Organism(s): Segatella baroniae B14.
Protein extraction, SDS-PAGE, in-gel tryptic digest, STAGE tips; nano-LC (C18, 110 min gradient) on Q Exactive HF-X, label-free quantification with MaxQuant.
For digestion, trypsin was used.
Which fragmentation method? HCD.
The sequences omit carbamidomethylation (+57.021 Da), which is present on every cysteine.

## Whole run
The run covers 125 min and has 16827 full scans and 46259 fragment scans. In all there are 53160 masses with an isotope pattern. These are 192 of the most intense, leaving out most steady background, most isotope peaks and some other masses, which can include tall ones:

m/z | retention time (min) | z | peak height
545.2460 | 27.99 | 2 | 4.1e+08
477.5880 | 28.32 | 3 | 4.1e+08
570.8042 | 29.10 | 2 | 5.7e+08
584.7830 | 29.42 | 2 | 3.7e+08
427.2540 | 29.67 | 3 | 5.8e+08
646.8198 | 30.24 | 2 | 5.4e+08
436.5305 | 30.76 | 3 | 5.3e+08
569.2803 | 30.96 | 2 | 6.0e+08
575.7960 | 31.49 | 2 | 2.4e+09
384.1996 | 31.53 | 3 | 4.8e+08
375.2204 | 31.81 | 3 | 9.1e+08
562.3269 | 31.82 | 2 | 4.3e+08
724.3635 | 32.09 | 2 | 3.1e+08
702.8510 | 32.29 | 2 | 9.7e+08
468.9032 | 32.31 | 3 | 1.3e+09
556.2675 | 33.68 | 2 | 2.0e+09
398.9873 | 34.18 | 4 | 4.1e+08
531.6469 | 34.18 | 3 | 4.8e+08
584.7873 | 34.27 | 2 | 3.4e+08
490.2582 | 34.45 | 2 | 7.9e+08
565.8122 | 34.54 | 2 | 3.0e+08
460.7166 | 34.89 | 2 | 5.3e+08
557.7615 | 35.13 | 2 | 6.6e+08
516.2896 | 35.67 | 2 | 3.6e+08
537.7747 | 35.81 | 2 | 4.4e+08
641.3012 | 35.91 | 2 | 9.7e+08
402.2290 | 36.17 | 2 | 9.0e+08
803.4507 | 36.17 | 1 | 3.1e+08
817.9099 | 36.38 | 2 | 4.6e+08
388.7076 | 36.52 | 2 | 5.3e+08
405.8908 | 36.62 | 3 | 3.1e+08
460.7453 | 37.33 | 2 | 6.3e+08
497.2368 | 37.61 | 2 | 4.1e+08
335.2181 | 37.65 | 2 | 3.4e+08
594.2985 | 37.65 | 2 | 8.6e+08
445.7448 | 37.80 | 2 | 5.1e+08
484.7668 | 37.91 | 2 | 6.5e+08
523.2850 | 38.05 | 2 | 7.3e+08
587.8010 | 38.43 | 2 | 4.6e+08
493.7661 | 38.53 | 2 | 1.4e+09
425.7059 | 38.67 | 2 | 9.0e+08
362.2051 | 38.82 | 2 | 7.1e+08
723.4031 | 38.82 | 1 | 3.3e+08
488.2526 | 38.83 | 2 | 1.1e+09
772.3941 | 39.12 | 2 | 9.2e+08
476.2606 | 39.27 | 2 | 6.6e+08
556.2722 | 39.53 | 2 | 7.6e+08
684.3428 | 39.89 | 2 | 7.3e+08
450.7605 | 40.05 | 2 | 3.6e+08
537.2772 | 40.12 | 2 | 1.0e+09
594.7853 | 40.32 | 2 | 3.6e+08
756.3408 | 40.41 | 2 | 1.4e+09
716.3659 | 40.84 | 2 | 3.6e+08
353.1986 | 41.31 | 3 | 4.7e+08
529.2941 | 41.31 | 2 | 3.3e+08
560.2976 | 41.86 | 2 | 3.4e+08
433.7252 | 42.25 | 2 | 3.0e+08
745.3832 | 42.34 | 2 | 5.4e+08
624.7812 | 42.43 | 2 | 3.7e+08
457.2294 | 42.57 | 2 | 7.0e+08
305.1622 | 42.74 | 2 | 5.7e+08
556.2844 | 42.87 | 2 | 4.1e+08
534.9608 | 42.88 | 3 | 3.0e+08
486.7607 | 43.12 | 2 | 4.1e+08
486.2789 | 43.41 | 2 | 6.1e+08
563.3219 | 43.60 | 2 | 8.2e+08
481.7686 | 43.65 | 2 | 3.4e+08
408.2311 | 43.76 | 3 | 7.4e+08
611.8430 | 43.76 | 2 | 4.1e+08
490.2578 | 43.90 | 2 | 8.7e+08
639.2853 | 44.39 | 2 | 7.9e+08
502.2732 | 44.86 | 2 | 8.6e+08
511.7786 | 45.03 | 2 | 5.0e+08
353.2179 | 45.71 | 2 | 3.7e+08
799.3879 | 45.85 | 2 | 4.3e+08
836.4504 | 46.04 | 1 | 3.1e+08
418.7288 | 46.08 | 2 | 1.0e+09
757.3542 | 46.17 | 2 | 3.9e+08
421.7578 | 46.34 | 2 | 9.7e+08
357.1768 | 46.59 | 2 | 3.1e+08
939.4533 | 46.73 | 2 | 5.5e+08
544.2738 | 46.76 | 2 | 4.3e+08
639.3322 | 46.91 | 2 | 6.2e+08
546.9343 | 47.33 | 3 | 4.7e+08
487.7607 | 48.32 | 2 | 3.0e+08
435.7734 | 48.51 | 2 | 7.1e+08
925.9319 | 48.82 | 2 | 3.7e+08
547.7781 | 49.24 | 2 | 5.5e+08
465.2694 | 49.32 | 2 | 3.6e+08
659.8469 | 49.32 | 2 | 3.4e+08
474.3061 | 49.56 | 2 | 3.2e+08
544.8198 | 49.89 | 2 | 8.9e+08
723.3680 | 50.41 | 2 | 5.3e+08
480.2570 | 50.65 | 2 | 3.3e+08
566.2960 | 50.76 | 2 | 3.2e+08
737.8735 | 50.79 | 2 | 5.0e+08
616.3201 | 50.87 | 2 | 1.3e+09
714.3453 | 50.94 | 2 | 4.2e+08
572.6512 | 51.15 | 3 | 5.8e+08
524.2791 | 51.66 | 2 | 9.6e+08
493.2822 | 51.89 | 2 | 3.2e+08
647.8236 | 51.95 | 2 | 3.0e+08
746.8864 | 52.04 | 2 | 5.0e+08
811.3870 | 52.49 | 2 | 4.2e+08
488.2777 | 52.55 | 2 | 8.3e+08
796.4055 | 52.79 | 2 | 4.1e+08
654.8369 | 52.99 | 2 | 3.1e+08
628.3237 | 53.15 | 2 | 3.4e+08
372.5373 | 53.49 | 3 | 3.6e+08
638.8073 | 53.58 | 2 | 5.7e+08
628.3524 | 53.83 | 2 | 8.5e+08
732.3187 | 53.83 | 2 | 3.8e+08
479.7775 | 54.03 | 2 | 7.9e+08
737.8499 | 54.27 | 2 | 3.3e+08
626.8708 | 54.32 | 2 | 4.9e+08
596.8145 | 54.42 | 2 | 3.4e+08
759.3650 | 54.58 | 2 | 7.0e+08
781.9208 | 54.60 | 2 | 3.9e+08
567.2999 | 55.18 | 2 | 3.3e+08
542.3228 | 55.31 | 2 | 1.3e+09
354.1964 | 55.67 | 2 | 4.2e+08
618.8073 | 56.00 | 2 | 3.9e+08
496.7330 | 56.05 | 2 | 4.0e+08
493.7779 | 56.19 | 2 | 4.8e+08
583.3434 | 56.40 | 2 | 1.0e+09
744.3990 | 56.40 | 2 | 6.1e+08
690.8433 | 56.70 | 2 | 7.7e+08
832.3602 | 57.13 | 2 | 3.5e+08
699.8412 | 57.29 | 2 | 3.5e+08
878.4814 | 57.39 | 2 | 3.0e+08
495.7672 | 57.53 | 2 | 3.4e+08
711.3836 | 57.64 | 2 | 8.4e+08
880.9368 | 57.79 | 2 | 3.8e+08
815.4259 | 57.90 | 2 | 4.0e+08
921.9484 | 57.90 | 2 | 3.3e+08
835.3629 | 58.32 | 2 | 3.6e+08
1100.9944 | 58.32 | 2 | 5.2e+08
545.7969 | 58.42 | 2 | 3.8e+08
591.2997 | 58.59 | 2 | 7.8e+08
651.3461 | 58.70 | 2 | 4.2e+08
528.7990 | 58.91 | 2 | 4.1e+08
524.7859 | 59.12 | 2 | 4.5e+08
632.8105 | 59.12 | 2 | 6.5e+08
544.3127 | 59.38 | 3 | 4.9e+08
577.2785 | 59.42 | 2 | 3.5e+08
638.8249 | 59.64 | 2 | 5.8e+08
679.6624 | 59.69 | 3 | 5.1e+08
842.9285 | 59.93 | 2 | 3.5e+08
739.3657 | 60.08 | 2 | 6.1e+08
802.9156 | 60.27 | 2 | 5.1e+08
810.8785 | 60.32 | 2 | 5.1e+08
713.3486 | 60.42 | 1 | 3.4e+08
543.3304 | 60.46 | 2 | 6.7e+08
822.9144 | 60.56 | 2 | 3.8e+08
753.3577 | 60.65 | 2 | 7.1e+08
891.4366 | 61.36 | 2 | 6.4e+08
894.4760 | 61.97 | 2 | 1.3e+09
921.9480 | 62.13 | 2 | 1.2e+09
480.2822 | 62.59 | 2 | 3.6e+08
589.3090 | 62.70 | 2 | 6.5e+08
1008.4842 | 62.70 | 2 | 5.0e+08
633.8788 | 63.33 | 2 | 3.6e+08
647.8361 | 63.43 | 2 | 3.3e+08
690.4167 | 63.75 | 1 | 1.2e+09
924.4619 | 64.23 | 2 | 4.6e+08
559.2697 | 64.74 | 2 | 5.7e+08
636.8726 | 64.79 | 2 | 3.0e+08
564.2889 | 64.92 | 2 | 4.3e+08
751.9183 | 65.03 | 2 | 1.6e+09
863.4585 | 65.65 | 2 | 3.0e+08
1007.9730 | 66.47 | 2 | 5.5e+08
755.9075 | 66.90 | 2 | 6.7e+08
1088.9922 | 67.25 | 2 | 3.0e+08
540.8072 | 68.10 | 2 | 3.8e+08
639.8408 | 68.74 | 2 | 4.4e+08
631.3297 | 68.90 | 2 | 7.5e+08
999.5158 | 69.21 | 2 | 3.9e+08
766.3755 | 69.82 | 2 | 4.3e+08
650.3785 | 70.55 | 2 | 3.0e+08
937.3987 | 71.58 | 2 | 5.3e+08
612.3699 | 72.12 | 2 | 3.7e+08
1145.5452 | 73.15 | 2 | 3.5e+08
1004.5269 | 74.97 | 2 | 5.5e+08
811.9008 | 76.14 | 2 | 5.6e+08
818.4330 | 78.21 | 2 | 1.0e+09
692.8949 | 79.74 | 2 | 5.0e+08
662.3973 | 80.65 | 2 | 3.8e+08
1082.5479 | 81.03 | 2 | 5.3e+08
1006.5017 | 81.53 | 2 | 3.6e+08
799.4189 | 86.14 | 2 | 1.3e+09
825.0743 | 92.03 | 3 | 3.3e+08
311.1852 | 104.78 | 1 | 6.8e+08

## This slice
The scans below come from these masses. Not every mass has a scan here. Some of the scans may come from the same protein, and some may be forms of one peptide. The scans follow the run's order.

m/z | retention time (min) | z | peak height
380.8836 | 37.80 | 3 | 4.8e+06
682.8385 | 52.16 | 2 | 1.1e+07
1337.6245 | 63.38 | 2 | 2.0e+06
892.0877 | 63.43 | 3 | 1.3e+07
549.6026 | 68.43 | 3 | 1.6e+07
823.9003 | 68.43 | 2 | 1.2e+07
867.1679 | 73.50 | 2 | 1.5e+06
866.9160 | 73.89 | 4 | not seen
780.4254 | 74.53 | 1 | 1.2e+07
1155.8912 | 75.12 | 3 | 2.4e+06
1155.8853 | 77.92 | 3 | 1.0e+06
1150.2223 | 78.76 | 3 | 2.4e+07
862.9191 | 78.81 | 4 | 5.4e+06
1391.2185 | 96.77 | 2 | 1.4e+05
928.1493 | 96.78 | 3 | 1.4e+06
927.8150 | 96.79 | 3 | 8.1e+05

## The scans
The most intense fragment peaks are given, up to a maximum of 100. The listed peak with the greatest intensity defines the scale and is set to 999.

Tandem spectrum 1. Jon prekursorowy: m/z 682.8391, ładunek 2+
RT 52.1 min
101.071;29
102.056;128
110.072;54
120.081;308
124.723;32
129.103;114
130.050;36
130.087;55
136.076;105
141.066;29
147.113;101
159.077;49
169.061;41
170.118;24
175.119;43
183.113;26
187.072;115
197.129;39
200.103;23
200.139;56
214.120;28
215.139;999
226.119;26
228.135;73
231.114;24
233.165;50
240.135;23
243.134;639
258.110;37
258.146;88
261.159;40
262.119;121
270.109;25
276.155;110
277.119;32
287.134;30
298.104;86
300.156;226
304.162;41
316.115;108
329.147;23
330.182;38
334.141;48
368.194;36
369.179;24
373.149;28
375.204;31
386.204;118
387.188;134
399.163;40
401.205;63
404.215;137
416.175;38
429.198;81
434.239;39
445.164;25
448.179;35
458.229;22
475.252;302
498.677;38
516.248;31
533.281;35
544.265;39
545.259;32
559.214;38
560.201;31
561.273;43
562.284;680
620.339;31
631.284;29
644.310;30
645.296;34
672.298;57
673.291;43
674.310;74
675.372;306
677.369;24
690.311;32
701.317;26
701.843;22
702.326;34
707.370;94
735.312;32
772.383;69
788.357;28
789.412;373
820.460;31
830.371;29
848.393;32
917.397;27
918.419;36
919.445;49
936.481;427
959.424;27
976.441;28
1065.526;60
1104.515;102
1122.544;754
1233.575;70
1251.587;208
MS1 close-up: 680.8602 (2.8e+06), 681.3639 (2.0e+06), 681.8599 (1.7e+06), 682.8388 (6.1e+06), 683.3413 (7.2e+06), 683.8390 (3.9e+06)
Peak labels: 147.113 y1 +K | 276.155 y2 +E | 404.215 y3 +Q | 475.252 y4 +A | 562.284 y5 +S | 675.372 y6 +L | 789.412 y7 +N | 936.481 y8 +F | 1065.526 y9 +E | 1122.544 y10 +G | 1251.587 y11 +E | 243.134 b2 +IE | 300.156 b3 +G | 429.198 b4 +E | 690.311 b6 +FN | 129.103 y1-H2O | 130.087 y1-NH3 | 258.146 y2-H2O | 386.204 y3-H2O | 387.188 y3-NH3 | 458.229 y4-NH3 | 545.259 y5-NH3 | 772.383 y7-NH3 | 1233.575 y11-H2O | 672.298 b6-H2O | 673.291 b6-NH3 | 215.139 a2 | 401.205 a4 | 141.066 internal-SA-H2O | 159.077 internal-SA | 169.061 internal-EG-H2O | 187.072 internal-EG | 200.103 internal-AQ | 200.139 internal-NL-CO | 228.135 internal-NL | 258.110 internal-QE | 262.119 internal-FN | 277.119 internal-EF | 287.134 internal-SAQ | 298.104 internal-EGE-H2O | 316.115 internal-EGE | 329.147 internal-AQE | 334.141 internal-GEF | 375.204 internal-FNL | 416.175 internal-SAQE | 101.071 Q immonium | 102.056 E immonium | 120.081 F immonium
Matches:
1) IEGEFNLSAQEK: high

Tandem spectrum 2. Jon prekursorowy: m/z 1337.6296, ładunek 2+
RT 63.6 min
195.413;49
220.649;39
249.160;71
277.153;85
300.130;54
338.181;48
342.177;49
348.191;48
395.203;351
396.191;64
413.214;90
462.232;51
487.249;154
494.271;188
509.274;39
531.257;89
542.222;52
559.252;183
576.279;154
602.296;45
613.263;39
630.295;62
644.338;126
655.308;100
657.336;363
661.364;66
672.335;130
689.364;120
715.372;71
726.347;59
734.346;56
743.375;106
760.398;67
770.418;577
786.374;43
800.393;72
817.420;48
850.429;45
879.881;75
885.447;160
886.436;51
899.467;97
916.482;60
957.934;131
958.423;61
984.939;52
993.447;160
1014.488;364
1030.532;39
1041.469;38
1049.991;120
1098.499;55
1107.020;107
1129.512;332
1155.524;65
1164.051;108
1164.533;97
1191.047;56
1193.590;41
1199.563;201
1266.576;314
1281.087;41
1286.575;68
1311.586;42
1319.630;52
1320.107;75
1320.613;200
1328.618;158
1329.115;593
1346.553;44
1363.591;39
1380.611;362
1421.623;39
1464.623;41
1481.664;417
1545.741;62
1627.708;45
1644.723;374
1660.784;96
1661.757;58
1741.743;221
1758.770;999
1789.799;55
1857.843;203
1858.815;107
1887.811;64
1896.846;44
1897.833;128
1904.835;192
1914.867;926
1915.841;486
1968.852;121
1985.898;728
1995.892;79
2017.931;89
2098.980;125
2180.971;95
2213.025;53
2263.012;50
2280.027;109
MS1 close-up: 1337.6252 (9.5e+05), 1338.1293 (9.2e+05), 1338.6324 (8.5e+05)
Peak labels: 338.181 y2 +YR | 395.203 y3 +G | 494.271 y4 +V | 657.336 y5 +Y | 770.418 y6 +I | 885.447 y7 +D | 1014.488 y8 +E | 1129.512 y9 +D | 1266.576 y10 +H | 1380.611 y11 +N | 1481.664 y12 +T | 1644.723 y13 +Y | 1758.770 y14 +N | 879.881 y14²⁺ | 1857.843 y15 +V | 1914.867 y16 +G | 957.934 y16²⁺ | 1985.898 y17 +A | 993.447 y17²⁺ | 2098.980 y18 +L | 1049.991 y18²⁺ | 2213.025 y19 +N | 1107.020 y19²⁺ | 1164.051 y20²⁺ +N | 1199.563 y21²⁺ +A | 1281.087 y22²⁺ +Y | 277.153 b2 +LY | 348.191 b3 +A | 462.232 b4 +N | 576.279 b5 +N | 689.364 b6 +L | 760.398 b7 +A | 817.420 b8 +G | 916.482 b9 +V | 1030.532 b10 +N | 1193.590 b11 +Y | 1545.741 b14 +TNH | 1660.784 b15 +D | 1789.799 b16 +E | 1904.835 b17 +D | 2017.931 b18 +I | 2180.971 b19 +Y | 2280.027 b20 +V | 1363.591 y11-NH3 | 1464.623 y12-NH3 | 1627.708 y13-NH3 | 1741.743 y14-NH3 | 1896.846 y16-H2O | 1897.833 y16-NH3 | 1968.852 y17-NH3 | 984.939 y17-NH3²⁺ | 1041.469 y18-NH3²⁺ | 1098.499 y19-NH3²⁺ | 1155.524 y20-NH3²⁺ | 1191.047 y21-NH3²⁺ | 559.252 b5-NH3 | 672.335 b6-NH3 | 743.375 b7-NH3 | 800.393 b8-NH3 | 899.467 b9-NH3 | 1887.811 b17-NH3 | 2263.012 b20-NH3 | 249.160 a2 | 661.364 a6 | 1328.618 precursor-H2O²⁺ | 1329.115 precursor-NH3²⁺ | 300.130 internal-ANN | 342.177 internal-NNL | 413.214 internal-ANNL
Matches:
1) LYANNLAGVNYTNHDEDIYVGYR: high

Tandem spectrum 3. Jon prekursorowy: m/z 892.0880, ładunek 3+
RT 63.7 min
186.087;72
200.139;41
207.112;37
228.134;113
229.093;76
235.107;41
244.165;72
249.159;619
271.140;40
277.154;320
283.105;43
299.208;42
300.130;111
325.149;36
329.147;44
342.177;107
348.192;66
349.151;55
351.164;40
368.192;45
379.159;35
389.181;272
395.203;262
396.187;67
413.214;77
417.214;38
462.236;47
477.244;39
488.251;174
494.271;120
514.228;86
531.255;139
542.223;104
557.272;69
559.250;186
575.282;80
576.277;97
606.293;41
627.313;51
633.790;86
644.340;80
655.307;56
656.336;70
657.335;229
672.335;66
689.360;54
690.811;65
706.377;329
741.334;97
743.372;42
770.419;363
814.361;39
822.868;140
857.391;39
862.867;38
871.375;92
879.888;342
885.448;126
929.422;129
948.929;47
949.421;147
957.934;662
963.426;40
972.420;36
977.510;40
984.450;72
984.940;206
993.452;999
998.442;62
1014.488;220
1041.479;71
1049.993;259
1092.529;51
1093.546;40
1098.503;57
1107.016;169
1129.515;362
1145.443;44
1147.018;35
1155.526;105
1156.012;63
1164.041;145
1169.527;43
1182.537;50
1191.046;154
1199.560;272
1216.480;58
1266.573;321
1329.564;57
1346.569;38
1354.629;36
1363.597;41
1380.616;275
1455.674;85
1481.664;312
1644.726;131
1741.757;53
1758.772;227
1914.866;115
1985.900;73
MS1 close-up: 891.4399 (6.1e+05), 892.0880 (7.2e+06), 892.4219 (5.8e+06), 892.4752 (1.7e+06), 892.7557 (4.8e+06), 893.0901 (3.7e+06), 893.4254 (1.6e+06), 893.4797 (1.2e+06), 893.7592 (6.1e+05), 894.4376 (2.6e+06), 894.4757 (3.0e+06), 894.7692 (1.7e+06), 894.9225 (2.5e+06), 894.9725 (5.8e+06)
Same neutral mass as scan 2, at another charge and at about the same time. Recurring here: that scan's y16, y16²⁺, y17, y17²⁺, y18²⁺, y19²⁺, y20²⁺ and y21²⁺.
Peak labels: 395.203 y3 +GYR | 494.271 y4 +V | 657.335 y5 +Y | 770.419 y6 +I | 885.448 y7 +D | 1014.488 y8 +E | 1129.515 y9 +D | 1266.573 y10 +H | 633.790 y10²⁺ | 1380.616 y11 +N | 690.811 y11²⁺ | 1481.664 y12 +T | 741.334 y12²⁺ | 1644.726 y13 +Y | 822.868 y13²⁺ | 1758.772 y14 +N | 879.888 y14²⁺ | 929.422 y15²⁺ +V | 1914.866 y16 +G | 957.934 y16²⁺ | 1985.900 y17 +A | 993.452 y17²⁺ | 1049.993 y18²⁺ +L | 1107.016 y19²⁺ +N | 1164.041 y20²⁺ +N | 1199.560 y21²⁺ +A | 277.154 b2 +LY | 348.192 b3 +A | 462.236 b4 +N | 576.277 b5 +N | 689.360 b6 +L | 477.244 y4-NH3 | 1363.597 y11-NH3 | 814.361 y13-NH3²⁺ | 1741.757 y14-NH3 | 871.375 y14-NH3²⁺ | 948.929 y16-H2O²⁺ | 949.421 y16-NH3²⁺ | 984.450 y17-H2O²⁺ | 984.940 y17-NH3²⁺ | 1041.479 y18-NH3²⁺ | 1098.503 y19-NH3²⁺ | 1155.526 y20-NH3²⁺ | 1191.046 y21-NH3²⁺ | 559.250 b5-NH3 | 672.335 b6-NH3 | 743.372 b7-NH3 | 249.159 a2 | 186.087 internal-AN | 207.112 internal-YA-CO | 229.093 internal-NN | 235.107 internal-YA | 271.140 internal-GVN | 300.130 internal-ANN | 342.177 internal-NNL | 349.151 internal-YAN | 379.159 internal-NYT | 413.214 internal-ANNL
Matches:
1) LYANNLAGVNYTNHDEDIYVGYR: high
Apparently also in the isolation window: AVGVTDFDGNYSVNVPK/2 at m/z 891.44, with 228.134 b3 | 244.165 y2 | 977.510 y9 | 1092.529 y10 | 1354.629 y12 | 1455.674 y13

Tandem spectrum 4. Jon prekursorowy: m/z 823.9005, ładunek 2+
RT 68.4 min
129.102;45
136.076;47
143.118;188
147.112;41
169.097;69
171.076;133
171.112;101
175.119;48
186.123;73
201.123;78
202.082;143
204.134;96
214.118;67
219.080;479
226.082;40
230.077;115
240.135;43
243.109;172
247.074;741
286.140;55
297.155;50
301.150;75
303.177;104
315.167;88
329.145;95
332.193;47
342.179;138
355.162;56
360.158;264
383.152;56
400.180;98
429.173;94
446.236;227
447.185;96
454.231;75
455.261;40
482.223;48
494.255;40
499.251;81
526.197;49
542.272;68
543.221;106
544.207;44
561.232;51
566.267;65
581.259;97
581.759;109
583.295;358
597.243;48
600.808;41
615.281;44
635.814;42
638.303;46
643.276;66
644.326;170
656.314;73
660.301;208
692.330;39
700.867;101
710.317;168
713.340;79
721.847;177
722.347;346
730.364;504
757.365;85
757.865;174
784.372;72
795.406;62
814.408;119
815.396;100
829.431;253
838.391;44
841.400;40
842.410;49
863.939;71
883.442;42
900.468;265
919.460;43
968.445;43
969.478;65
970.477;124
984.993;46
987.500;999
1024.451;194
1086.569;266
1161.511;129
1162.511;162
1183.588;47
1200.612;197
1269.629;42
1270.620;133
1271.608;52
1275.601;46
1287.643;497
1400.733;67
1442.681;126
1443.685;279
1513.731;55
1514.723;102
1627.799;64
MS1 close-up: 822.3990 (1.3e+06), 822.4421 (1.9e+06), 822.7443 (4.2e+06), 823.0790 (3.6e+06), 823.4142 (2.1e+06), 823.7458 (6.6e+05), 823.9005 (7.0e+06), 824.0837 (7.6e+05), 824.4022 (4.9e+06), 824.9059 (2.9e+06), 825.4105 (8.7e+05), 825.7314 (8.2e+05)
Peak labels: 147.112 y1 +K | 204.134 y2 +G | 332.193 y3 +Q | 446.236 y4 +N | 583.295 y5 +H | 730.364 y6 +F | 829.431 y7 +V | 900.468 y8 +A | 987.500 y9 +S | 494.255 y9²⁺ | 1086.569 y10 +V | 1200.612 y11 +N | 600.808 y11²⁺ | 1287.643 y12 +S | 644.326 y12²⁺ | 1400.733 y13 +I | 700.867 y13²⁺ | 247.074 b2 +DM | 360.158 b3 +I | 561.232 b5 +SN | 660.301 b6 +V | 129.102 y1-H2O | 186.123 y2-H2O | 315.167 y3-NH3 | 566.267 y5-NH3 | 713.340 y6-NH3 | 883.442 y8-NH3 | 970.477 y9-NH3 | 1183.588 y11-NH3 | 1269.629 y12-H2O | 1270.620 y12-NH3 | 635.814 y12-NH3²⁺ | 543.221 b5-H2O | 544.207 b5-NH3 | 643.276 b6-NH3 | 219.080 a2 | 143.118 internal-AV-CO | 171.112 internal-AV | 201.123 internal-IS | 202.082 internal-SN | 214.118 internal-NV | 243.109 internal-NQ | 301.150 internal-SNV
Matches:
1) DMISNVSAVFHNQGK: high

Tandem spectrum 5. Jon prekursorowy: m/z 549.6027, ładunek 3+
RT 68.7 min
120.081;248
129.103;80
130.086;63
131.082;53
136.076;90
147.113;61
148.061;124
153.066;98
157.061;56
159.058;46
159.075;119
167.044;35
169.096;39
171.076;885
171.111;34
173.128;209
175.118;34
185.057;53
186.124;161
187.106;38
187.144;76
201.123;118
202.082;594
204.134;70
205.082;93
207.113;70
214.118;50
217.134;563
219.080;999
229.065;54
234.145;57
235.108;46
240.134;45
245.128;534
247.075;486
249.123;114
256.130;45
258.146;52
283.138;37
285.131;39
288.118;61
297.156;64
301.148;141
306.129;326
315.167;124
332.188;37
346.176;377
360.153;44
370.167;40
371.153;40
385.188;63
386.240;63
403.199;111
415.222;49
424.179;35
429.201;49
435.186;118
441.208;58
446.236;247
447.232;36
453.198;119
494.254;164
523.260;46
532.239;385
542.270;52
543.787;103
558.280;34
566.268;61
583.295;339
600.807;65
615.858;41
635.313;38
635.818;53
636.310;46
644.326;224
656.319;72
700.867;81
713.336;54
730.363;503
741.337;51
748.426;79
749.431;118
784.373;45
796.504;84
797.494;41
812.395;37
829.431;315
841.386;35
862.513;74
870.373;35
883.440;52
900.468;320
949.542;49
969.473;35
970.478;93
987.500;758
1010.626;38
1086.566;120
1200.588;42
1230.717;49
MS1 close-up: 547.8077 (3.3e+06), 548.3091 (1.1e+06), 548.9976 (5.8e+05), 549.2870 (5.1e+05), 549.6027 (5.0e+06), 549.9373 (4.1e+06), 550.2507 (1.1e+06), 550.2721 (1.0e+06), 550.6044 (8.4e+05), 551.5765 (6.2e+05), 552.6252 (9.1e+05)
The same neutral mass as scan 4, at another charge and at about the same time. Recurring here: that scan's y7, y8, y9, y9²⁺, y10, y11²⁺, y12²⁺ and y13²⁺.
Peak labels: 147.113 y1 +K | 204.134 y2 +G | 332.188 y3 +Q | 446.236 y4 +N | 583.295 y5 +H | 730.363 y6 +F | 829.431 y7 +V | 415.222 y7²⁺ | 900.468 y8 +A | 987.500 y9 +S | 494.254 y9²⁺ | 1086.566 y10 +V | 543.787 y10²⁺ | 600.807 y11²⁺ +N | 644.326 y12²⁺ +S | 700.867 y13²⁺ +I | 247.075 b2 +DM | 129.103 y1-H2O | 130.086 y1-NH3 | 186.124 y2-H2O | 187.106 y2-NH3 | 315.167 y3-NH3 | 566.268 y5-NH3 | 713.336 y6-NH3 | 883.440 y8-NH3 | 970.478 y9-NH3 | 635.313 y12-H2O²⁺ | 635.818 y12-NH3²⁺ | 229.065 b2-H2O | 219.080 a2 | 131.082 internal-SA-CO | 159.075 internal-SA | 171.111 internal-AV | 173.128 internal-IS-CO | 201.123 internal-IS | 202.082 internal-SN | 214.118 internal-NV | 240.134 internal-VSA-H2O | 258.146 internal-VSA | 283.138 internal-SNV-H2O | 301.148 internal-SNV | 120.081 F immonium
Matches:
1) DMISNVSAVFHNQGK: high

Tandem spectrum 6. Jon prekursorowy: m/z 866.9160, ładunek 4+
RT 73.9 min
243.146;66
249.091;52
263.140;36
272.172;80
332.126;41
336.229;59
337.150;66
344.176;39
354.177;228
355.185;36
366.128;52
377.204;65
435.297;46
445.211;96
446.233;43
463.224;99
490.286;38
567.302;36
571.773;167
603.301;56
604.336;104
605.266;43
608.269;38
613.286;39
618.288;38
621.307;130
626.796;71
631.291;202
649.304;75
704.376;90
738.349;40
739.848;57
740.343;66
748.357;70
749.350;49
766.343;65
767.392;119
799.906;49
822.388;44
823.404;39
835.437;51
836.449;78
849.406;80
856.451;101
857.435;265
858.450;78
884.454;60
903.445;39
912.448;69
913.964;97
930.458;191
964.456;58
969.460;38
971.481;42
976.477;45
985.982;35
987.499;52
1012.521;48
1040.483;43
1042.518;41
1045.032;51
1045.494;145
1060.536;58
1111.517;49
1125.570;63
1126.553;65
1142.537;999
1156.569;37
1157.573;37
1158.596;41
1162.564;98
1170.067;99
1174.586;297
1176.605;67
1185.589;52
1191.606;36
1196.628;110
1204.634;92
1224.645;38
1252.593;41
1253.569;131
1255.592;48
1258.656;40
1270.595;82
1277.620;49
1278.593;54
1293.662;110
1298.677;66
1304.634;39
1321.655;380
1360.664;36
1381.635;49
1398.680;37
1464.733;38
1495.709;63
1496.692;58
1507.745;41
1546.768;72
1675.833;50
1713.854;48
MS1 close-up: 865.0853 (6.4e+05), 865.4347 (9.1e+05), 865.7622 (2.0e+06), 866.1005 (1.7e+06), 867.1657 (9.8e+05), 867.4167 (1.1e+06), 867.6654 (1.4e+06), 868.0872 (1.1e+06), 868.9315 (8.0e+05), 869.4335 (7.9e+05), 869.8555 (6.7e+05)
Peak labels: 377.204 y3 +TEK | 490.286 y4 +L | 604.336 y5 +N | 767.392 y6 +Y | 1045.494 y8 +DY | 1142.537 y9 +P | 571.773 y9²⁺ | 1270.595 y10 +Q | 1495.709 y12 +PQ | 748.357 y12²⁺ | 463.224 b4 | 649.304 b5 +W | 1252.593 y10-H2O | 1253.569 y10-NH3 | 626.796 y10-H2O²⁺ | 1381.635 y11-NH3 | 739.848 y12-NH3²⁺ | 445.211 b4-H2O | 631.291 b5-H2O | 903.445 b17-NH3²⁺ | 976.477 b18-H2O²⁺ | 621.307 a5 | 354.177 internal-PQQ | 618.288 internal-PSTANF | 766.343 internal-PDYYNL | 740.343 y12-NH3²⁺ iso1
Matches:
1) LTM[Oxidation]TWPIAAVDHPSTANFPQQPDYYNLTEK: fairly high
Apparently also in the isolation window: YVSYDFLDGTSEVLQHTSIANNK/3 at m/z 867.75, with 263.140 b2 | 446.233 y4 | 884.454 y8 | 1012.521 y9 | 1713.854 y16

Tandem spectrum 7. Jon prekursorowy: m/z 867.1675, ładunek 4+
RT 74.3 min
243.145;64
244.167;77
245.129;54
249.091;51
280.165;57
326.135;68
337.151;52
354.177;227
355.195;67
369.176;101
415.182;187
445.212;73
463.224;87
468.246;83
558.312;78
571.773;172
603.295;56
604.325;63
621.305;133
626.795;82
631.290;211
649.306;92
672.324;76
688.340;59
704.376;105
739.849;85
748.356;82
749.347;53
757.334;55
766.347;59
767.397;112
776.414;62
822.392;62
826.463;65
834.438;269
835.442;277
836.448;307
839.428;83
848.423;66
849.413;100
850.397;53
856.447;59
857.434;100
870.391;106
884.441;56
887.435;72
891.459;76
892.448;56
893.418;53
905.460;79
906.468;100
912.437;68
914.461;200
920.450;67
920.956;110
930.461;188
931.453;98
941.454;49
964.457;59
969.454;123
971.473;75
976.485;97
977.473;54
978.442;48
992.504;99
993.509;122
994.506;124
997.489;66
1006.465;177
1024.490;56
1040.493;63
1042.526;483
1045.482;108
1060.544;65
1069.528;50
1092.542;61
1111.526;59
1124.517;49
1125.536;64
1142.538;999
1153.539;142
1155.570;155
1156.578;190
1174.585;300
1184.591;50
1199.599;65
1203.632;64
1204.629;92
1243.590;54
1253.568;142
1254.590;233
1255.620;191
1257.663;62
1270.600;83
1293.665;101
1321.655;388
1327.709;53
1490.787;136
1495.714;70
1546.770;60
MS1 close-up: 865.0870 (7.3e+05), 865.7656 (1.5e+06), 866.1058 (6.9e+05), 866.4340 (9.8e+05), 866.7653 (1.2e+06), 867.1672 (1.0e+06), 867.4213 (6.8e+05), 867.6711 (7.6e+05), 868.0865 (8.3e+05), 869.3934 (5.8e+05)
Peak labels: 604.325 y5 | 767.397 y6 +Y | 1045.482 y8 +DY | 1142.538 y9 +P | 571.773 y9²⁺ | 1270.600 y10 +Q | 1495.714 y12 +PQ | 748.356 y12²⁺ | 1125.536 y19²⁺ | 463.224 b4 | 649.306 b5 +W | 930.461 b8 +PIA | 912.437 y7-H2O | 1124.517 y9-H2O | 1253.568 y10-NH3 | 626.795 y10-H2O²⁺ | 739.849 y12-NH3²⁺ | 870.391 y14-NH3²⁺ | 445.212 b4-H2O | 631.290 b5-H2O | 976.485 b18-H2O²⁺ | 1153.539 b21-NH3²⁺ | 621.305 a5 | 354.177 internal-PQQ | 766.347 internal-PDYYNL
Matches:
1) LTM[Oxidation]TWPIAAVDHPSTANFPQQPDYYNLTEK via the M+1 peak: fairly high
2) LTM[Oxidation]TWPIAAVDHPSTAN[Deamidated]FPQQPDYYNLTEK: very low
The extra dalton could be deamidation or an isotope peak.

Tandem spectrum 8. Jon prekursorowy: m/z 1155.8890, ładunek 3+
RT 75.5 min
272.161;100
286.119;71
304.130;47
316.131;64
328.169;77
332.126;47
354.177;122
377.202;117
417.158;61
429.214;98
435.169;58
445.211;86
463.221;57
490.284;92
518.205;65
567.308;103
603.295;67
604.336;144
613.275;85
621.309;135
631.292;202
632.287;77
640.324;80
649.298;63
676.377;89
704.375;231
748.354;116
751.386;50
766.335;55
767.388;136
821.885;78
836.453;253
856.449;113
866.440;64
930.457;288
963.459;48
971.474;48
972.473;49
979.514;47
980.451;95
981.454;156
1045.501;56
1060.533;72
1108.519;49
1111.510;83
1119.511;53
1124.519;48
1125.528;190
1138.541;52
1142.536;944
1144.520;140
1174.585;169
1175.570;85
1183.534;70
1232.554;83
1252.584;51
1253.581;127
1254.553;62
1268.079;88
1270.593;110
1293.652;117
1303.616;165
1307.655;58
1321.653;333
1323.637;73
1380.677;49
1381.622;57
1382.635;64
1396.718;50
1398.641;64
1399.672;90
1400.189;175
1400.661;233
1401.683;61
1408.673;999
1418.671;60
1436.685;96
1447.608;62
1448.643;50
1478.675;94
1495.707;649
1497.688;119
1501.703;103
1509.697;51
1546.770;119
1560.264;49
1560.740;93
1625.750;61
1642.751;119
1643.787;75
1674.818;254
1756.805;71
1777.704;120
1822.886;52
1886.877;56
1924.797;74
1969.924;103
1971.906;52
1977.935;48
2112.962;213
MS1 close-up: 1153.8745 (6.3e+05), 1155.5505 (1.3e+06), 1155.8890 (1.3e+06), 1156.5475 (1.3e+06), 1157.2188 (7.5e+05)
Peak labels: 377.202 y3 +TEK | 490.284 y4 +L | 604.336 y5 +N | 767.388 y6 +Y | 1045.501 y8 +DY | 1142.536 y9 +P | 1270.593 y10 +Q | 1398.641 y11 +Q | 1495.707 y12 +P | 748.354 y12²⁺ | 1642.751 y13 +F | 821.885 y13²⁺ | 1756.805 y14 +N | 2112.962 y18 | 1125.528 y19²⁺ +H | 1232.554 y21²⁺ +VD | 1303.616 y23²⁺ +AA | 1408.673 y25²⁺ +PI | 1501.703 y26²⁺ +W | 1625.750 y28²⁺ +M[Oxidation]T | 463.221 b4 | 649.298 b5 +W | 930.457 b8 +PIA | 1822.886 b17 | 1969.924 b18 +F | 1268.079 b23²⁺ | 1124.519 y9-H2O | 1252.584 y10-H2O | 1253.581 y10-NH3 | 1381.622 y11-NH3 | 1478.675 y12-NH3 | 1399.672 y25-H2O²⁺ | 1400.189 y25-NH3²⁺ | 445.211 b4-H2O | 631.292 b5-H2O | 354.177 internal-PQQ | 417.158 internal-M[Oxidation]TW-H2O | 435.169 internal-M[Oxidation]TW | 567.308 internal-PIAAVD | 766.335 internal-PDYYNL | 1382.635 y11-NH3 iso1
Matches:
1) LTM[Oxidation]TWPIAAVDHPSTANFPQQPDYYNLTEK via the M+1 peak: medium
2) LTMTW[Oxidation]PIAAVDHPSTANFPQQPDYYNLTEK via the M+1 peak: very low
The site of the modification is ambiguous.

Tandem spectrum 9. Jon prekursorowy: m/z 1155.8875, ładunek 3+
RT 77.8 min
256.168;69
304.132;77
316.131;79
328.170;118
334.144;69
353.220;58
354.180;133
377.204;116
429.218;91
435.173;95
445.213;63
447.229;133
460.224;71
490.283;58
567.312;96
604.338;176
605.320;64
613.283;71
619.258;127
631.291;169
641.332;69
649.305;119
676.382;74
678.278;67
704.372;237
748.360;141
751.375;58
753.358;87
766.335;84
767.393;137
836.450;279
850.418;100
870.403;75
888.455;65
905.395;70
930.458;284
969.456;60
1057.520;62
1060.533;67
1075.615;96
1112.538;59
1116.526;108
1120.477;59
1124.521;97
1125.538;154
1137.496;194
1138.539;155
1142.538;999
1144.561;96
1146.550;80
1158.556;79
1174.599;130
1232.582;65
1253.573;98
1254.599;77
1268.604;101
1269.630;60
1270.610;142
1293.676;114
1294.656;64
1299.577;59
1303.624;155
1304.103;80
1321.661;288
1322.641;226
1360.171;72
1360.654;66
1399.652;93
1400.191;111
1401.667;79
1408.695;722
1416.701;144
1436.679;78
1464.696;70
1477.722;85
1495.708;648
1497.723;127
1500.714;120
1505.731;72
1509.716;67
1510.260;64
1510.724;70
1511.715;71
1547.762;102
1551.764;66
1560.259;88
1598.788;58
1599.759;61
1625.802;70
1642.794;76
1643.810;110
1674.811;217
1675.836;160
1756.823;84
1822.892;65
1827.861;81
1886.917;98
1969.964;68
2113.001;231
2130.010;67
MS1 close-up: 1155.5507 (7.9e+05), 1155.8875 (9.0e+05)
Peak labels: 377.204 y3 +TEK | 490.283 y4 +L | 604.338 y5 +N | 767.393 y6 +Y | 1142.538 y9 +PDY | 1270.610 y10 +Q | 1495.708 y12 +PQ | 748.360 y12²⁺ | 1642.794 y13 +F | 1756.823 y14 +N | 1827.861 y15 +A | 2113.001 y18 +PST | 1125.538 y19²⁺ +H | 1232.582 y21²⁺ +VD | 1303.624 y23²⁺ +AA | 1360.171 y24²⁺ +I | 1408.695 y25²⁺ +P | 1509.716 y26²⁺ +W[Oxidation] | 1560.259 y27²⁺ +T | 1625.802 y28²⁺ +M | 447.229 b4 | 649.305 b5 +W[Oxidation] | 930.458 b8 +PIA | 1822.892 b17 | 1969.964 b18 +F | 1124.521 y9-H2O | 1253.573 y10-NH3 | 1477.722 y12-H2O | 870.403 y14-NH3²⁺ | 1116.526 y19-H2O²⁺ | 1399.652 y25-H2O²⁺ | 1400.191 y25-NH3²⁺ | 1500.714 y26-H2O²⁺ | 1551.764 y27-NH3²⁺ | 328.170 b3-H2O | 429.218 b4-H2O | 631.291 b5-H2O | 256.168 internal-IAA | 304.132 internal-TW[Oxidation] | 334.144 internal-TMT | 353.220 internal-PIAA | 354.180 internal-PQQ | 435.173 internal-MTW[Oxidation] | 1643.810 y13 iso1
Matches:
1) LTMTW[Oxidation]PIAAVDHPSTANFPQQPDYYNLTEK via the M+1 peak: high

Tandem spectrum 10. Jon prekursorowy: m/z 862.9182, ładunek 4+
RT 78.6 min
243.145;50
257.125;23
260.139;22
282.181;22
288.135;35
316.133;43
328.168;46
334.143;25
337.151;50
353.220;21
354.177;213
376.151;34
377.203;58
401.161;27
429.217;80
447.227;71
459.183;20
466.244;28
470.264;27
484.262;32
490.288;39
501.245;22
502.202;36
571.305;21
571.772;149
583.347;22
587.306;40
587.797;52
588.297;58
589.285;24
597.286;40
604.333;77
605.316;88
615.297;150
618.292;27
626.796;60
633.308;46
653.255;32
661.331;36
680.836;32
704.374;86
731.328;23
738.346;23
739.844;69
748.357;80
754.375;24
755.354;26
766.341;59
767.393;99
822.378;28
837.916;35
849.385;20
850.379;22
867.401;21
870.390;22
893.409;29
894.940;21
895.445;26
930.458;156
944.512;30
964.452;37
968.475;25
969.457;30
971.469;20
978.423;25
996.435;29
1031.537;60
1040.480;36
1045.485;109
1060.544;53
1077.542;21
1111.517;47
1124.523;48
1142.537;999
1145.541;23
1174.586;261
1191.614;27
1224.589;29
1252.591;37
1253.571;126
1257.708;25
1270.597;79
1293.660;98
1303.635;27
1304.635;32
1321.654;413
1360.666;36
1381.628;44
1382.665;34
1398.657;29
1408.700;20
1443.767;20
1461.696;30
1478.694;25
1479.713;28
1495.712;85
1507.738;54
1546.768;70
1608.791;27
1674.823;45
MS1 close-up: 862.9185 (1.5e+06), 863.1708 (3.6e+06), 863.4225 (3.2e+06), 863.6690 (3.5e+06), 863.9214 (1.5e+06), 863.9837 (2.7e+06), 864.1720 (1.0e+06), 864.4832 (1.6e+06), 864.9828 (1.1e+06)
Relative to scan 6, this peptide measures about 15.99 Da lighter. Recurring here: that scan's y5, y6, y8, y9, y9²⁺, y10, y12 and y12²⁺. Shifted by that mass: scan 6's b4 to 447.227, b5 to 633.308.
Peak labels: 377.203 y3 +TEK | 490.288 y4 +L | 604.333 y5 +N | 767.393 y6 +Y | 930.458 y7 +Y | 1045.485 y8 +D | 1142.537 y9 +P | 571.772 y9²⁺ | 1270.597 y10 +Q | 1398.657 y11 +Q | 1495.712 y12 +P | 748.357 y12²⁺ | 447.227 b4 | 633.308 b5 +W | 587.306 y5-NH3 | 1124.523 y9-H2O | 1252.591 y10-H2O | 1253.571 y10-NH3 | 626.796 y10-H2O²⁺ | 1381.628 y11-NH3 | 1478.694 y12-NH3 | 739.844 y12-NH3²⁺ | 328.168 b3-H2O | 429.217 b4-H2O | 615.297 b5-H2O | 1674.823 b16-H2O | 837.916 b16-H2O²⁺ | 894.940 b17-H2O²⁺ | 968.475 b18-H2O²⁺ | 605.316 a5 | 257.125 internal-QQ | 260.139 internal-TW-CO | 282.181 internal-PIA | 288.135 internal-TW | 316.133 internal-TMT-H2O | 334.143 internal-TMT | 353.220 internal-PIAA | 354.177 internal-PQQ | 376.151 internal-PDY | 501.245 internal-FPQQ | 618.292 internal-PSTANF | 653.255 internal-PDYYN | 766.341 internal-PDYYNL | 895.445 b17-H2O²⁺ iso1
Matches:
1) LTMTWPIAAVDHPSTANFPQQPDYYNLTEK: fairly high

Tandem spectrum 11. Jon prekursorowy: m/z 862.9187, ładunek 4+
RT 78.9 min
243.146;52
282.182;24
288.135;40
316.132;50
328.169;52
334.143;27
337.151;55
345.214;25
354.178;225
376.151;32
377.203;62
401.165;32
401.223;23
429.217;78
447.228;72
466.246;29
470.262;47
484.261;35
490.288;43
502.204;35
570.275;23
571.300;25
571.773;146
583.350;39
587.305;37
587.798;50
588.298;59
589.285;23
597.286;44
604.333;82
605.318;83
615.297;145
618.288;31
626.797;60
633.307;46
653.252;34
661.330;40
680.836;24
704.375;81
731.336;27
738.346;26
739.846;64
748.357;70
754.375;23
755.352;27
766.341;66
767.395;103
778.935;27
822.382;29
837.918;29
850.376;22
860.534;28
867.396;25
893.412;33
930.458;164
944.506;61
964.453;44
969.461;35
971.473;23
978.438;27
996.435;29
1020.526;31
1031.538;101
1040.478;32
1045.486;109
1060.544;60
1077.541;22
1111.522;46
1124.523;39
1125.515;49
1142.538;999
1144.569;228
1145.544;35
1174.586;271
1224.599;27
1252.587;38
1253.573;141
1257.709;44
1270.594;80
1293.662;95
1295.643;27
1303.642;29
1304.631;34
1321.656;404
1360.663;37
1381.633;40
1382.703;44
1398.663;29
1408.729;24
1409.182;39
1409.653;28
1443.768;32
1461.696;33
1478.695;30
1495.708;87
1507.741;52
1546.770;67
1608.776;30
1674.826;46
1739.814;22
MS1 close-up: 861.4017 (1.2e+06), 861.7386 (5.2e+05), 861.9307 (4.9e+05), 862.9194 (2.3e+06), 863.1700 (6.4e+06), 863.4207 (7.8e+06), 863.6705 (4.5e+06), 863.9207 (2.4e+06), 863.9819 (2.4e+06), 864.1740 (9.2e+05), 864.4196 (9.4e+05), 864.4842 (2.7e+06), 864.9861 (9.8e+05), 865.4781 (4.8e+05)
Same precursor as scan 10 and at about the same time. Recurring here: scan 10's y7, y8, y9, y9²⁺, y10, y11, y12 and y12²⁺.
Peak labels: 377.203 y3 +TEK | 490.288 y4 +L | 604.333 y5 +N | 767.395 y6 +Y | 930.458 y7 +Y | 1045.486 y8 +D | 1142.538 y9 +P | 571.773 y9²⁺ | 1270.594 y10 +Q | 1398.663 y11 +Q | 1495.708 y12 +P | 748.357 y12²⁺ | 447.228 b4 | 633.307 b5 +W | 587.305 y5-NH3 | 1124.523 y9-H2O | 1252.587 y10-H2O | 1253.573 y10-NH3 | 626.797 y10-H2O²⁺ | 1381.633 y11-NH3 | 739.846 y12-NH3²⁺ | 328.169 b3-H2O | 429.217 b4-H2O | 615.297 b5-H2O | 1674.826 b16-H2O | 837.918 b16-H2O²⁺ | 1145.544 b21-NH3²⁺ | 282.182 internal-PIA | 288.135 internal-TW | 316.132 internal-TMT-H2O | 334.143 internal-TMT | 354.178 internal-PQQ | 376.151 internal-PDY | 618.288 internal-PSTANF | 766.341 internal-PDYYNL
Matches:
1) LTMTWPIAAVDHPSTANFPQQPDYYNLTEK: fairly high

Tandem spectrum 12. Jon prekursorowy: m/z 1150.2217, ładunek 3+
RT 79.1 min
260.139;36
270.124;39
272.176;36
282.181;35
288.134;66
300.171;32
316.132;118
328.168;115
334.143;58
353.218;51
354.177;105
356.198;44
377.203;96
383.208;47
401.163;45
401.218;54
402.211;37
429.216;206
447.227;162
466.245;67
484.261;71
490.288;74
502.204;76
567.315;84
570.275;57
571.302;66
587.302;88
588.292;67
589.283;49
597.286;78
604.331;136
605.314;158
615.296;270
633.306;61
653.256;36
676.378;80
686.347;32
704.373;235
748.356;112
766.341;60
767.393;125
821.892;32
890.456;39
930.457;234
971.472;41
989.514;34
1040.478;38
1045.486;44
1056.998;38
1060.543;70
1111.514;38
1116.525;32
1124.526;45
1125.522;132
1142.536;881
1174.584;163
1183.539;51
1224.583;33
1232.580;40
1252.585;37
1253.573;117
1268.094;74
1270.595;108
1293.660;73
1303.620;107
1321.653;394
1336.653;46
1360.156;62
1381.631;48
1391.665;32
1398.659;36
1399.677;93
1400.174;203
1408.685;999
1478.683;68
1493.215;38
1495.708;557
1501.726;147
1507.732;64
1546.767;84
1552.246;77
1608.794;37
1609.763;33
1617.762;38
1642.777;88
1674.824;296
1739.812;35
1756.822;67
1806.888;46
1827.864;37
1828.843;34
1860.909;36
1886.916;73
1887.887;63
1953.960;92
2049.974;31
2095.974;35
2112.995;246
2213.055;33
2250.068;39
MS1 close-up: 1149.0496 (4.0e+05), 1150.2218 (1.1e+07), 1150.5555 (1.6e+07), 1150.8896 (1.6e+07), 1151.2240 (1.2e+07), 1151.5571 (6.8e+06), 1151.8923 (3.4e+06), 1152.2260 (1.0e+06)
Same neutral mass as scan 10, at another charge. Shared peaks include scan 10's y6, y7, y8, y9, y10, y11, y12 and y12²⁺.
Peak labels: 377.203 y3 +TEK | 490.288 y4 +L | 604.331 y5 +N | 767.393 y6 +Y | 930.457 y7 +Y | 1045.486 y8 +D | 1142.536 y9 +P | 1270.595 y10 +Q | 1398.659 y11 +Q | 1495.708 y12 +P | 748.356 y12²⁺ | 1642.777 y13 +F | 821.892 y13²⁺ | 1756.822 y14 +N | 1827.864 y15 +A | 2112.995 y18 +PST | 1056.998 y18²⁺ | 2250.068 y19 +H | 1125.522 y19²⁺ | 1232.580 y21²⁺ +VD | 1268.094 y22²⁺ +A | 1303.620 y23²⁺ +A | 1360.156 y24²⁺ +I | 1408.685 y25²⁺ +P | 1501.726 y26²⁺ +W | 1552.246 y27²⁺ +T | 1617.762 y28²⁺ +M | 447.227 b4 | 633.306 b5 +W | 1806.888 b17 | 1953.960 b18 +F | 587.302 y5-NH3 | 1124.526 y9-H2O | 1252.585 y10-H2O | 1253.573 y10-NH3 | 1381.631 y11-NH3 | 1478.683 y12-NH3 | 2095.974 y18-NH3 | 1116.525 y19-H2O²⁺ | 1399.677 y25-H2O²⁺ | 1400.174 y25-NH3²⁺ | 1493.215 y26-NH3²⁺ | 328.168 b3-H2O | 429.216 b4-H2O | 615.296 b5-H2O | 1674.824 b16-H2O | 605.314 a5 | 260.139 internal-TW-CO | 270.124 internal-TW-H2O | 282.181 internal-PIA | 288.134 internal-TW | 316.132 internal-TMT-H2O | 334.143 internal-TMT | 353.218 internal-PIAA | 354.177 internal-PQQ | 567.315 internal-PIAAVD | 653.256 internal-PDYYN | 766.341 internal-PDYYNL
Matches:
1) LTMTWPIAAVDHPSTANFPQQPDYYNLTEK: high

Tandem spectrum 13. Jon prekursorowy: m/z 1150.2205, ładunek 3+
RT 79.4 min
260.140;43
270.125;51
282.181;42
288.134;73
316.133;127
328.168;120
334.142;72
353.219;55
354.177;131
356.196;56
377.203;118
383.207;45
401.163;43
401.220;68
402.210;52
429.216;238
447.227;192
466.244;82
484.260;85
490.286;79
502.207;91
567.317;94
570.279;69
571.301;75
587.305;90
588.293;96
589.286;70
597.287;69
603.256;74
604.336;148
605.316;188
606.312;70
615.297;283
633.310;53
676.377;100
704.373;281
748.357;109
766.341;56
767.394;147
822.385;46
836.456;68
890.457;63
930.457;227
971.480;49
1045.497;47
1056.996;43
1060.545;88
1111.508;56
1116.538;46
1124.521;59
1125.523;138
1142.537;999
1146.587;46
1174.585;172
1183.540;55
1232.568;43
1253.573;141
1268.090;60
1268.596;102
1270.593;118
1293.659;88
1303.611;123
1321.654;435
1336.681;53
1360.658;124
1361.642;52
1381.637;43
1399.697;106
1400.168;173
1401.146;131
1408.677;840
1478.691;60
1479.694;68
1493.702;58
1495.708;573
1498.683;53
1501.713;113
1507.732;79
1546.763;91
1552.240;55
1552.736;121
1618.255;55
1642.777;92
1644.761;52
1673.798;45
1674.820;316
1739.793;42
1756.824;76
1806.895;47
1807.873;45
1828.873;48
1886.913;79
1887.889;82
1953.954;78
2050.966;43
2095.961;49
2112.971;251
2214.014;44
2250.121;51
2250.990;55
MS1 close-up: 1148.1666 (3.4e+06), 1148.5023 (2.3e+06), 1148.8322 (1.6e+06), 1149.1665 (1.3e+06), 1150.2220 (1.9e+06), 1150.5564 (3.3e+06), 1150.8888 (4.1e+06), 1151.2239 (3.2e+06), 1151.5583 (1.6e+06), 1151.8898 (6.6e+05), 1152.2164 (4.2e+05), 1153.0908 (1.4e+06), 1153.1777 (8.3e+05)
Same precursor as scan 12 and at about the same time. Shared peaks include scan 12's y18²⁺, y19²⁺, y21²⁺, y22²⁺, y23²⁺, y25²⁺, y26²⁺ and y27²⁺.
Peak labels: 377.203 y3 +TEK | 490.286 y4 +L | 604.336 y5 +N | 767.394 y6 +Y | 930.457 y7 +Y | 1045.497 y8 +D | 1142.537 y9 +P | 1270.593 y10 +Q | 1495.708 y12 +PQ | 748.357 y12²⁺ | 1642.777 y13 +F | 1756.824 y14 +N | 2112.971 y18 | 1056.996 y18²⁺ | 1125.523 y19²⁺ +H | 1232.568 y21²⁺ +VD | 1268.090 y22²⁺ +A | 1303.611 y23²⁺ +A | 1408.677 y25²⁺ +PI | 1501.713 y26²⁺ +W | 1552.240 y27²⁺ +T | 447.227 b4 | 633.310 b5 +W | 1336.681 b12 | 1806.895 b17 | 1953.954 b18 +F | 587.305 y5-NH3 | 1124.521 y9-H2O | 1253.573 y10-NH3 | 1381.637 y11-NH3 | 1478.691 y12-NH3 | 1739.793 y14-NH3 | 2095.961 y18-NH3 | 1400.168 y25-NH3²⁺ | 328.168 b3-H2O | 429.216 b4-H2O | 615.297 b5-H2O | 1674.820 b16-H2O | 605.316 a5 | 260.140 internal-TW-CO | 270.125 internal-TW-H2O | 282.181 internal-PIA | 288.134 internal-TW | 316.133 internal-TMT-H2O | 334.142 internal-TMT | 353.219 internal-PIAA | 354.177 internal-PQQ | 567.317 internal-PIAAVD | 766.341 internal-PDYYNL | 1268.596 y22²⁺ iso1 | 1479.694 y12-NH3 iso1 | 1552.736 y27²⁺ iso1
Matches:
1) LTMTWPIAAVDHPSTANFPQQPDYYNLTEK: high

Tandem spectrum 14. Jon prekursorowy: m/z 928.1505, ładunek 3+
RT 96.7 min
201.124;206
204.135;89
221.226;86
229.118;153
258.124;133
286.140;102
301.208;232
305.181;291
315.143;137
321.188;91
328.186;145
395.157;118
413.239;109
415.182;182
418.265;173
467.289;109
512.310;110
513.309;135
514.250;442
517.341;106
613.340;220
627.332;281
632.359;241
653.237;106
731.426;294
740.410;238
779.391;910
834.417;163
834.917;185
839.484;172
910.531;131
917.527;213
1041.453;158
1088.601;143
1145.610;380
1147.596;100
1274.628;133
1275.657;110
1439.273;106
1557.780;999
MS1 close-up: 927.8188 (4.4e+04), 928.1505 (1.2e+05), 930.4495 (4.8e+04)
Peak labels: 204.135 y2 +GK | 305.181 y3 +T | 418.265 y4 +L | 632.359 y6 +DV | 731.426 y7 +V | 917.527 y9 +SV | 1088.601 y11 +GN | 1145.610 y12 +G | 1557.780 y16 | 779.391 y16²⁺ | 229.118 b2 +DL | 328.186 b3 +V | 514.250 b5 +DA | 627.332 b6 +I | 740.410 b7 +L | 839.484 b8 +V | 910.531 b9 +A | 834.417 y17-H2O²⁺ | 201.124 a2 | 258.124 internal-AW | 286.140 internal-VDA | 315.143 internal-WQ | 413.239 internal-DAIL | 834.917 y17-H2O²⁺ iso1
Matches:
1) DLVDAILVAWQPGEEGGNSVVDVLTGK via the M+1 peak: high

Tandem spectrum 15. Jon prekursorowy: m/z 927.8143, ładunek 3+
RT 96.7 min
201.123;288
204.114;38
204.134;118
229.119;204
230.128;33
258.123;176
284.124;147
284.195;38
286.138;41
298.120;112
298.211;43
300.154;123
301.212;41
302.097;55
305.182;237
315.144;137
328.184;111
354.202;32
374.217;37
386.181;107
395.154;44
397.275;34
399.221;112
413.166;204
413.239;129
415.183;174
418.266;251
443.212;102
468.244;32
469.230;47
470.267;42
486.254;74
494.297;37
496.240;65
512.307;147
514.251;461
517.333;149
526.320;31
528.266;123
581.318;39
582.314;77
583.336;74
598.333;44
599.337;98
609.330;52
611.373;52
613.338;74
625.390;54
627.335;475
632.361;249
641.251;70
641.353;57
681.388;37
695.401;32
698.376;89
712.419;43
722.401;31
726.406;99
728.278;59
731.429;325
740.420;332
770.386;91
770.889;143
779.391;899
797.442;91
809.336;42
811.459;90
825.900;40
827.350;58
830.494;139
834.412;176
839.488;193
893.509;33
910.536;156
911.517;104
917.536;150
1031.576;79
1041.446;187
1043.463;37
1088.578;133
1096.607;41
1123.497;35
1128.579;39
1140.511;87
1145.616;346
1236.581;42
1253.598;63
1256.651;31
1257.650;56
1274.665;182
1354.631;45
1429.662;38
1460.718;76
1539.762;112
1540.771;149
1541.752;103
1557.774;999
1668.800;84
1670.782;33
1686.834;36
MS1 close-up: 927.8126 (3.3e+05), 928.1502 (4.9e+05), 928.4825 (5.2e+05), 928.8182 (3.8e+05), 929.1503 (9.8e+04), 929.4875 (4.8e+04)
Peak labels: 204.134 y2 +GK | 305.182 y3 +T | 418.266 y4 +L | 517.333 y5 +V | 632.361 y6 +D | 731.429 y7 +V | 830.494 y8 +V | 917.536 y9 +S | 1031.576 y10 +N | 1088.578 y11 +G | 1145.616 y12 +G | 1274.665 y13 +E | 1460.718 y15 +GE | 1557.774 y16 +P | 779.391 y16²⁺ | 229.119 b2 +DL | 328.184 b3 +V | 443.212 b4 +D | 514.251 b5 +A | 627.335 b6 +I | 740.420 b7 +L | 839.488 b8 +V | 910.536 b9 +A | 1096.607 b10 +W | 1128.579 y12-NH3 | 1256.651 y13-H2O | 1257.650 y13-NH3 | 1539.762 y16-H2O | 1540.771 y16-NH3 | 770.386 y16-H2O²⁺ | 770.889 y16-NH3²⁺ | 1668.800 y17-NH3 | 834.412 y17-H2O²⁺ | 496.240 b5-H2O | 609.330 b6-H2O | 722.401 b7-H2O | 201.123 a2 | 486.254 a5 | 599.337 a6 | 712.419 a7 | 230.128 internal-AW-CO | 258.123 internal-AW | 284.124 internal-PGE | 284.195 internal-LVA | 286.138 internal-VDA | 298.211 internal-AIL | 300.154 internal-DAI | 315.144 internal-WQ | 386.181 internal-AWQ | 399.221 internal-LVDA | 413.166 internal-PGEE | 413.239 internal-DAIL
Matches:
1) DLVDAILVAWQPGEEGGNSVVDVLTGK: high

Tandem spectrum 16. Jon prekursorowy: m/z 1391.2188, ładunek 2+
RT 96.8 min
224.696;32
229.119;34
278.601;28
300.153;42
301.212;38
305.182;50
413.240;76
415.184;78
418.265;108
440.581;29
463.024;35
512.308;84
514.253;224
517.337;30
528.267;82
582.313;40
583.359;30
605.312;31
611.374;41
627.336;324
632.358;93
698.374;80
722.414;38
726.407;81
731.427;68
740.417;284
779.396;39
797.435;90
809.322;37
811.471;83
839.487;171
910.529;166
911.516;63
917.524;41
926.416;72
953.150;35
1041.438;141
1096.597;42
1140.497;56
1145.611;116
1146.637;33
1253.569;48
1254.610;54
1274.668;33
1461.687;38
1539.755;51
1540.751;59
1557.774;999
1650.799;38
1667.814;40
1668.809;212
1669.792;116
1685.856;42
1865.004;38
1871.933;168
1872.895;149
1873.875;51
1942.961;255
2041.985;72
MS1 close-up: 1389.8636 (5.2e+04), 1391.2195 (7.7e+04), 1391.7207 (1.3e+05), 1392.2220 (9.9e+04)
Same neutral mass as scan 15, at another charge and at about the same time. Recurring here: scan 15's y5, y6, y7, y9, y12, y13, y16 and y16²⁺.
Peak labels: 305.182 y3 +TGK | 418.265 y4 +L | 517.337 y5 +V | 632.358 y6 +D | 731.427 y7 +V | 917.524 y9 +SV | 1145.611 y12 +GGN | 1274.668 y13 +E | 1557.774 y16 +PGE | 779.396 y16²⁺ | 1685.856 y17 +Q | 1871.933 y18 +W | 1942.961 y19 +A | 2041.985 y20 +V | 229.119 b2 +DL | 514.253 b5 +VDA | 627.336 b6 +I | 740.417 b7 +L | 839.487 b8 +V | 910.529 b9 +A | 1096.597 b10 +W | 1539.755 y16-H2O | 1540.751 y16-NH3 | 1667.814 y17-H2O | 1668.809 y17-NH3 | 722.414 b7-H2O | 300.153 internal-DAI | 413.240 internal-DAIL
Matches:
1) DLVDAILVAWQPGEEGGNSVVDVLTGK: high

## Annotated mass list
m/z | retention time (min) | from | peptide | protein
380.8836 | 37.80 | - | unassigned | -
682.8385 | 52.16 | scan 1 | IEGEFNLSAQEK | Exo-1,4-beta glucosidase (D8DY03)
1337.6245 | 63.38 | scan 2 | LYANNLAGVNYTNHDEDIYVGYR | Exo-1,4-beta glucosidase (D8DY03)
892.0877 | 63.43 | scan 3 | LYANNLAGVNYTNHDEDIYVGYR | Exo-1,4-beta glucosidase (D8DY03)
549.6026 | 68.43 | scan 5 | DMISNVSAVFHNQGK | Exo-1,4-beta glucosidase (D8DY03)
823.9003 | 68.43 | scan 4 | DMISNVSAVFHNQGK | Exo-1,4-beta glucosidase (D8DY03)
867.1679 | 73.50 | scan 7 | LTM[Oxidation]TWPIAAVDHPSTANFPQQPDYYNLTEK via the M+1 peak | Exo-1,4-beta glucosidase (D8DY03)
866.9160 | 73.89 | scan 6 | LTM[Oxidation]TWPIAAVDHPSTANFPQQPDYYNLTEK | Exo-1,4-beta glucosidase (D8DY03)
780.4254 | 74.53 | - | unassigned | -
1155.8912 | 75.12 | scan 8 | LTM[Oxidation]TWPIAAVDHPSTANFPQQPDYYNLTEK via the M+1 peak (site uncertain) | Exo-1,4-beta glucosidase (D8DY03)
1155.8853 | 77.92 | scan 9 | LTMTW[Oxidation]PIAAVDHPSTANFPQQPDYYNLTEK via the M+1 peak | Exo-1,4-beta glucosidase (D8DY03)
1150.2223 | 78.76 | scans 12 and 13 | LTMTWPIAAVDHPSTANFPQQPDYYNLTEK | Exo-1,4-beta glucosidase (D8DY03)
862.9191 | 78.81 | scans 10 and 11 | LTMTWPIAAVDHPSTANFPQQPDYYNLTEK | Exo-1,4-beta glucosidase (D8DY03)
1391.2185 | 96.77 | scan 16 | DLVDAILVAWQPGEEGGNSVVDVLTGK | Exo-1,4-beta glucosidase (D8DY03)
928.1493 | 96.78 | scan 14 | DLVDAILVAWQPGEEGGNSVVDVLTGK via the M+1 peak | Exo-1,4-beta glucosidase (D8DY03)
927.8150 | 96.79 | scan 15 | DLVDAILVAWQPGEEGGNSVVDVLTGK | Exo-1,4-beta glucosidase (D8DY03)

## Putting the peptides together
- Scans 1, 2, 3, 4, 5, 6, 7, 8, 9, 10, 11, 12, 13, 14, 15 and 16: 5 peptides of Exo-1,4-beta glucosidase (PBR_0352, D8DY03, Segatella baroniae). These scans cover residues 497-523, 542-568 and 575-627 of its 785 residues.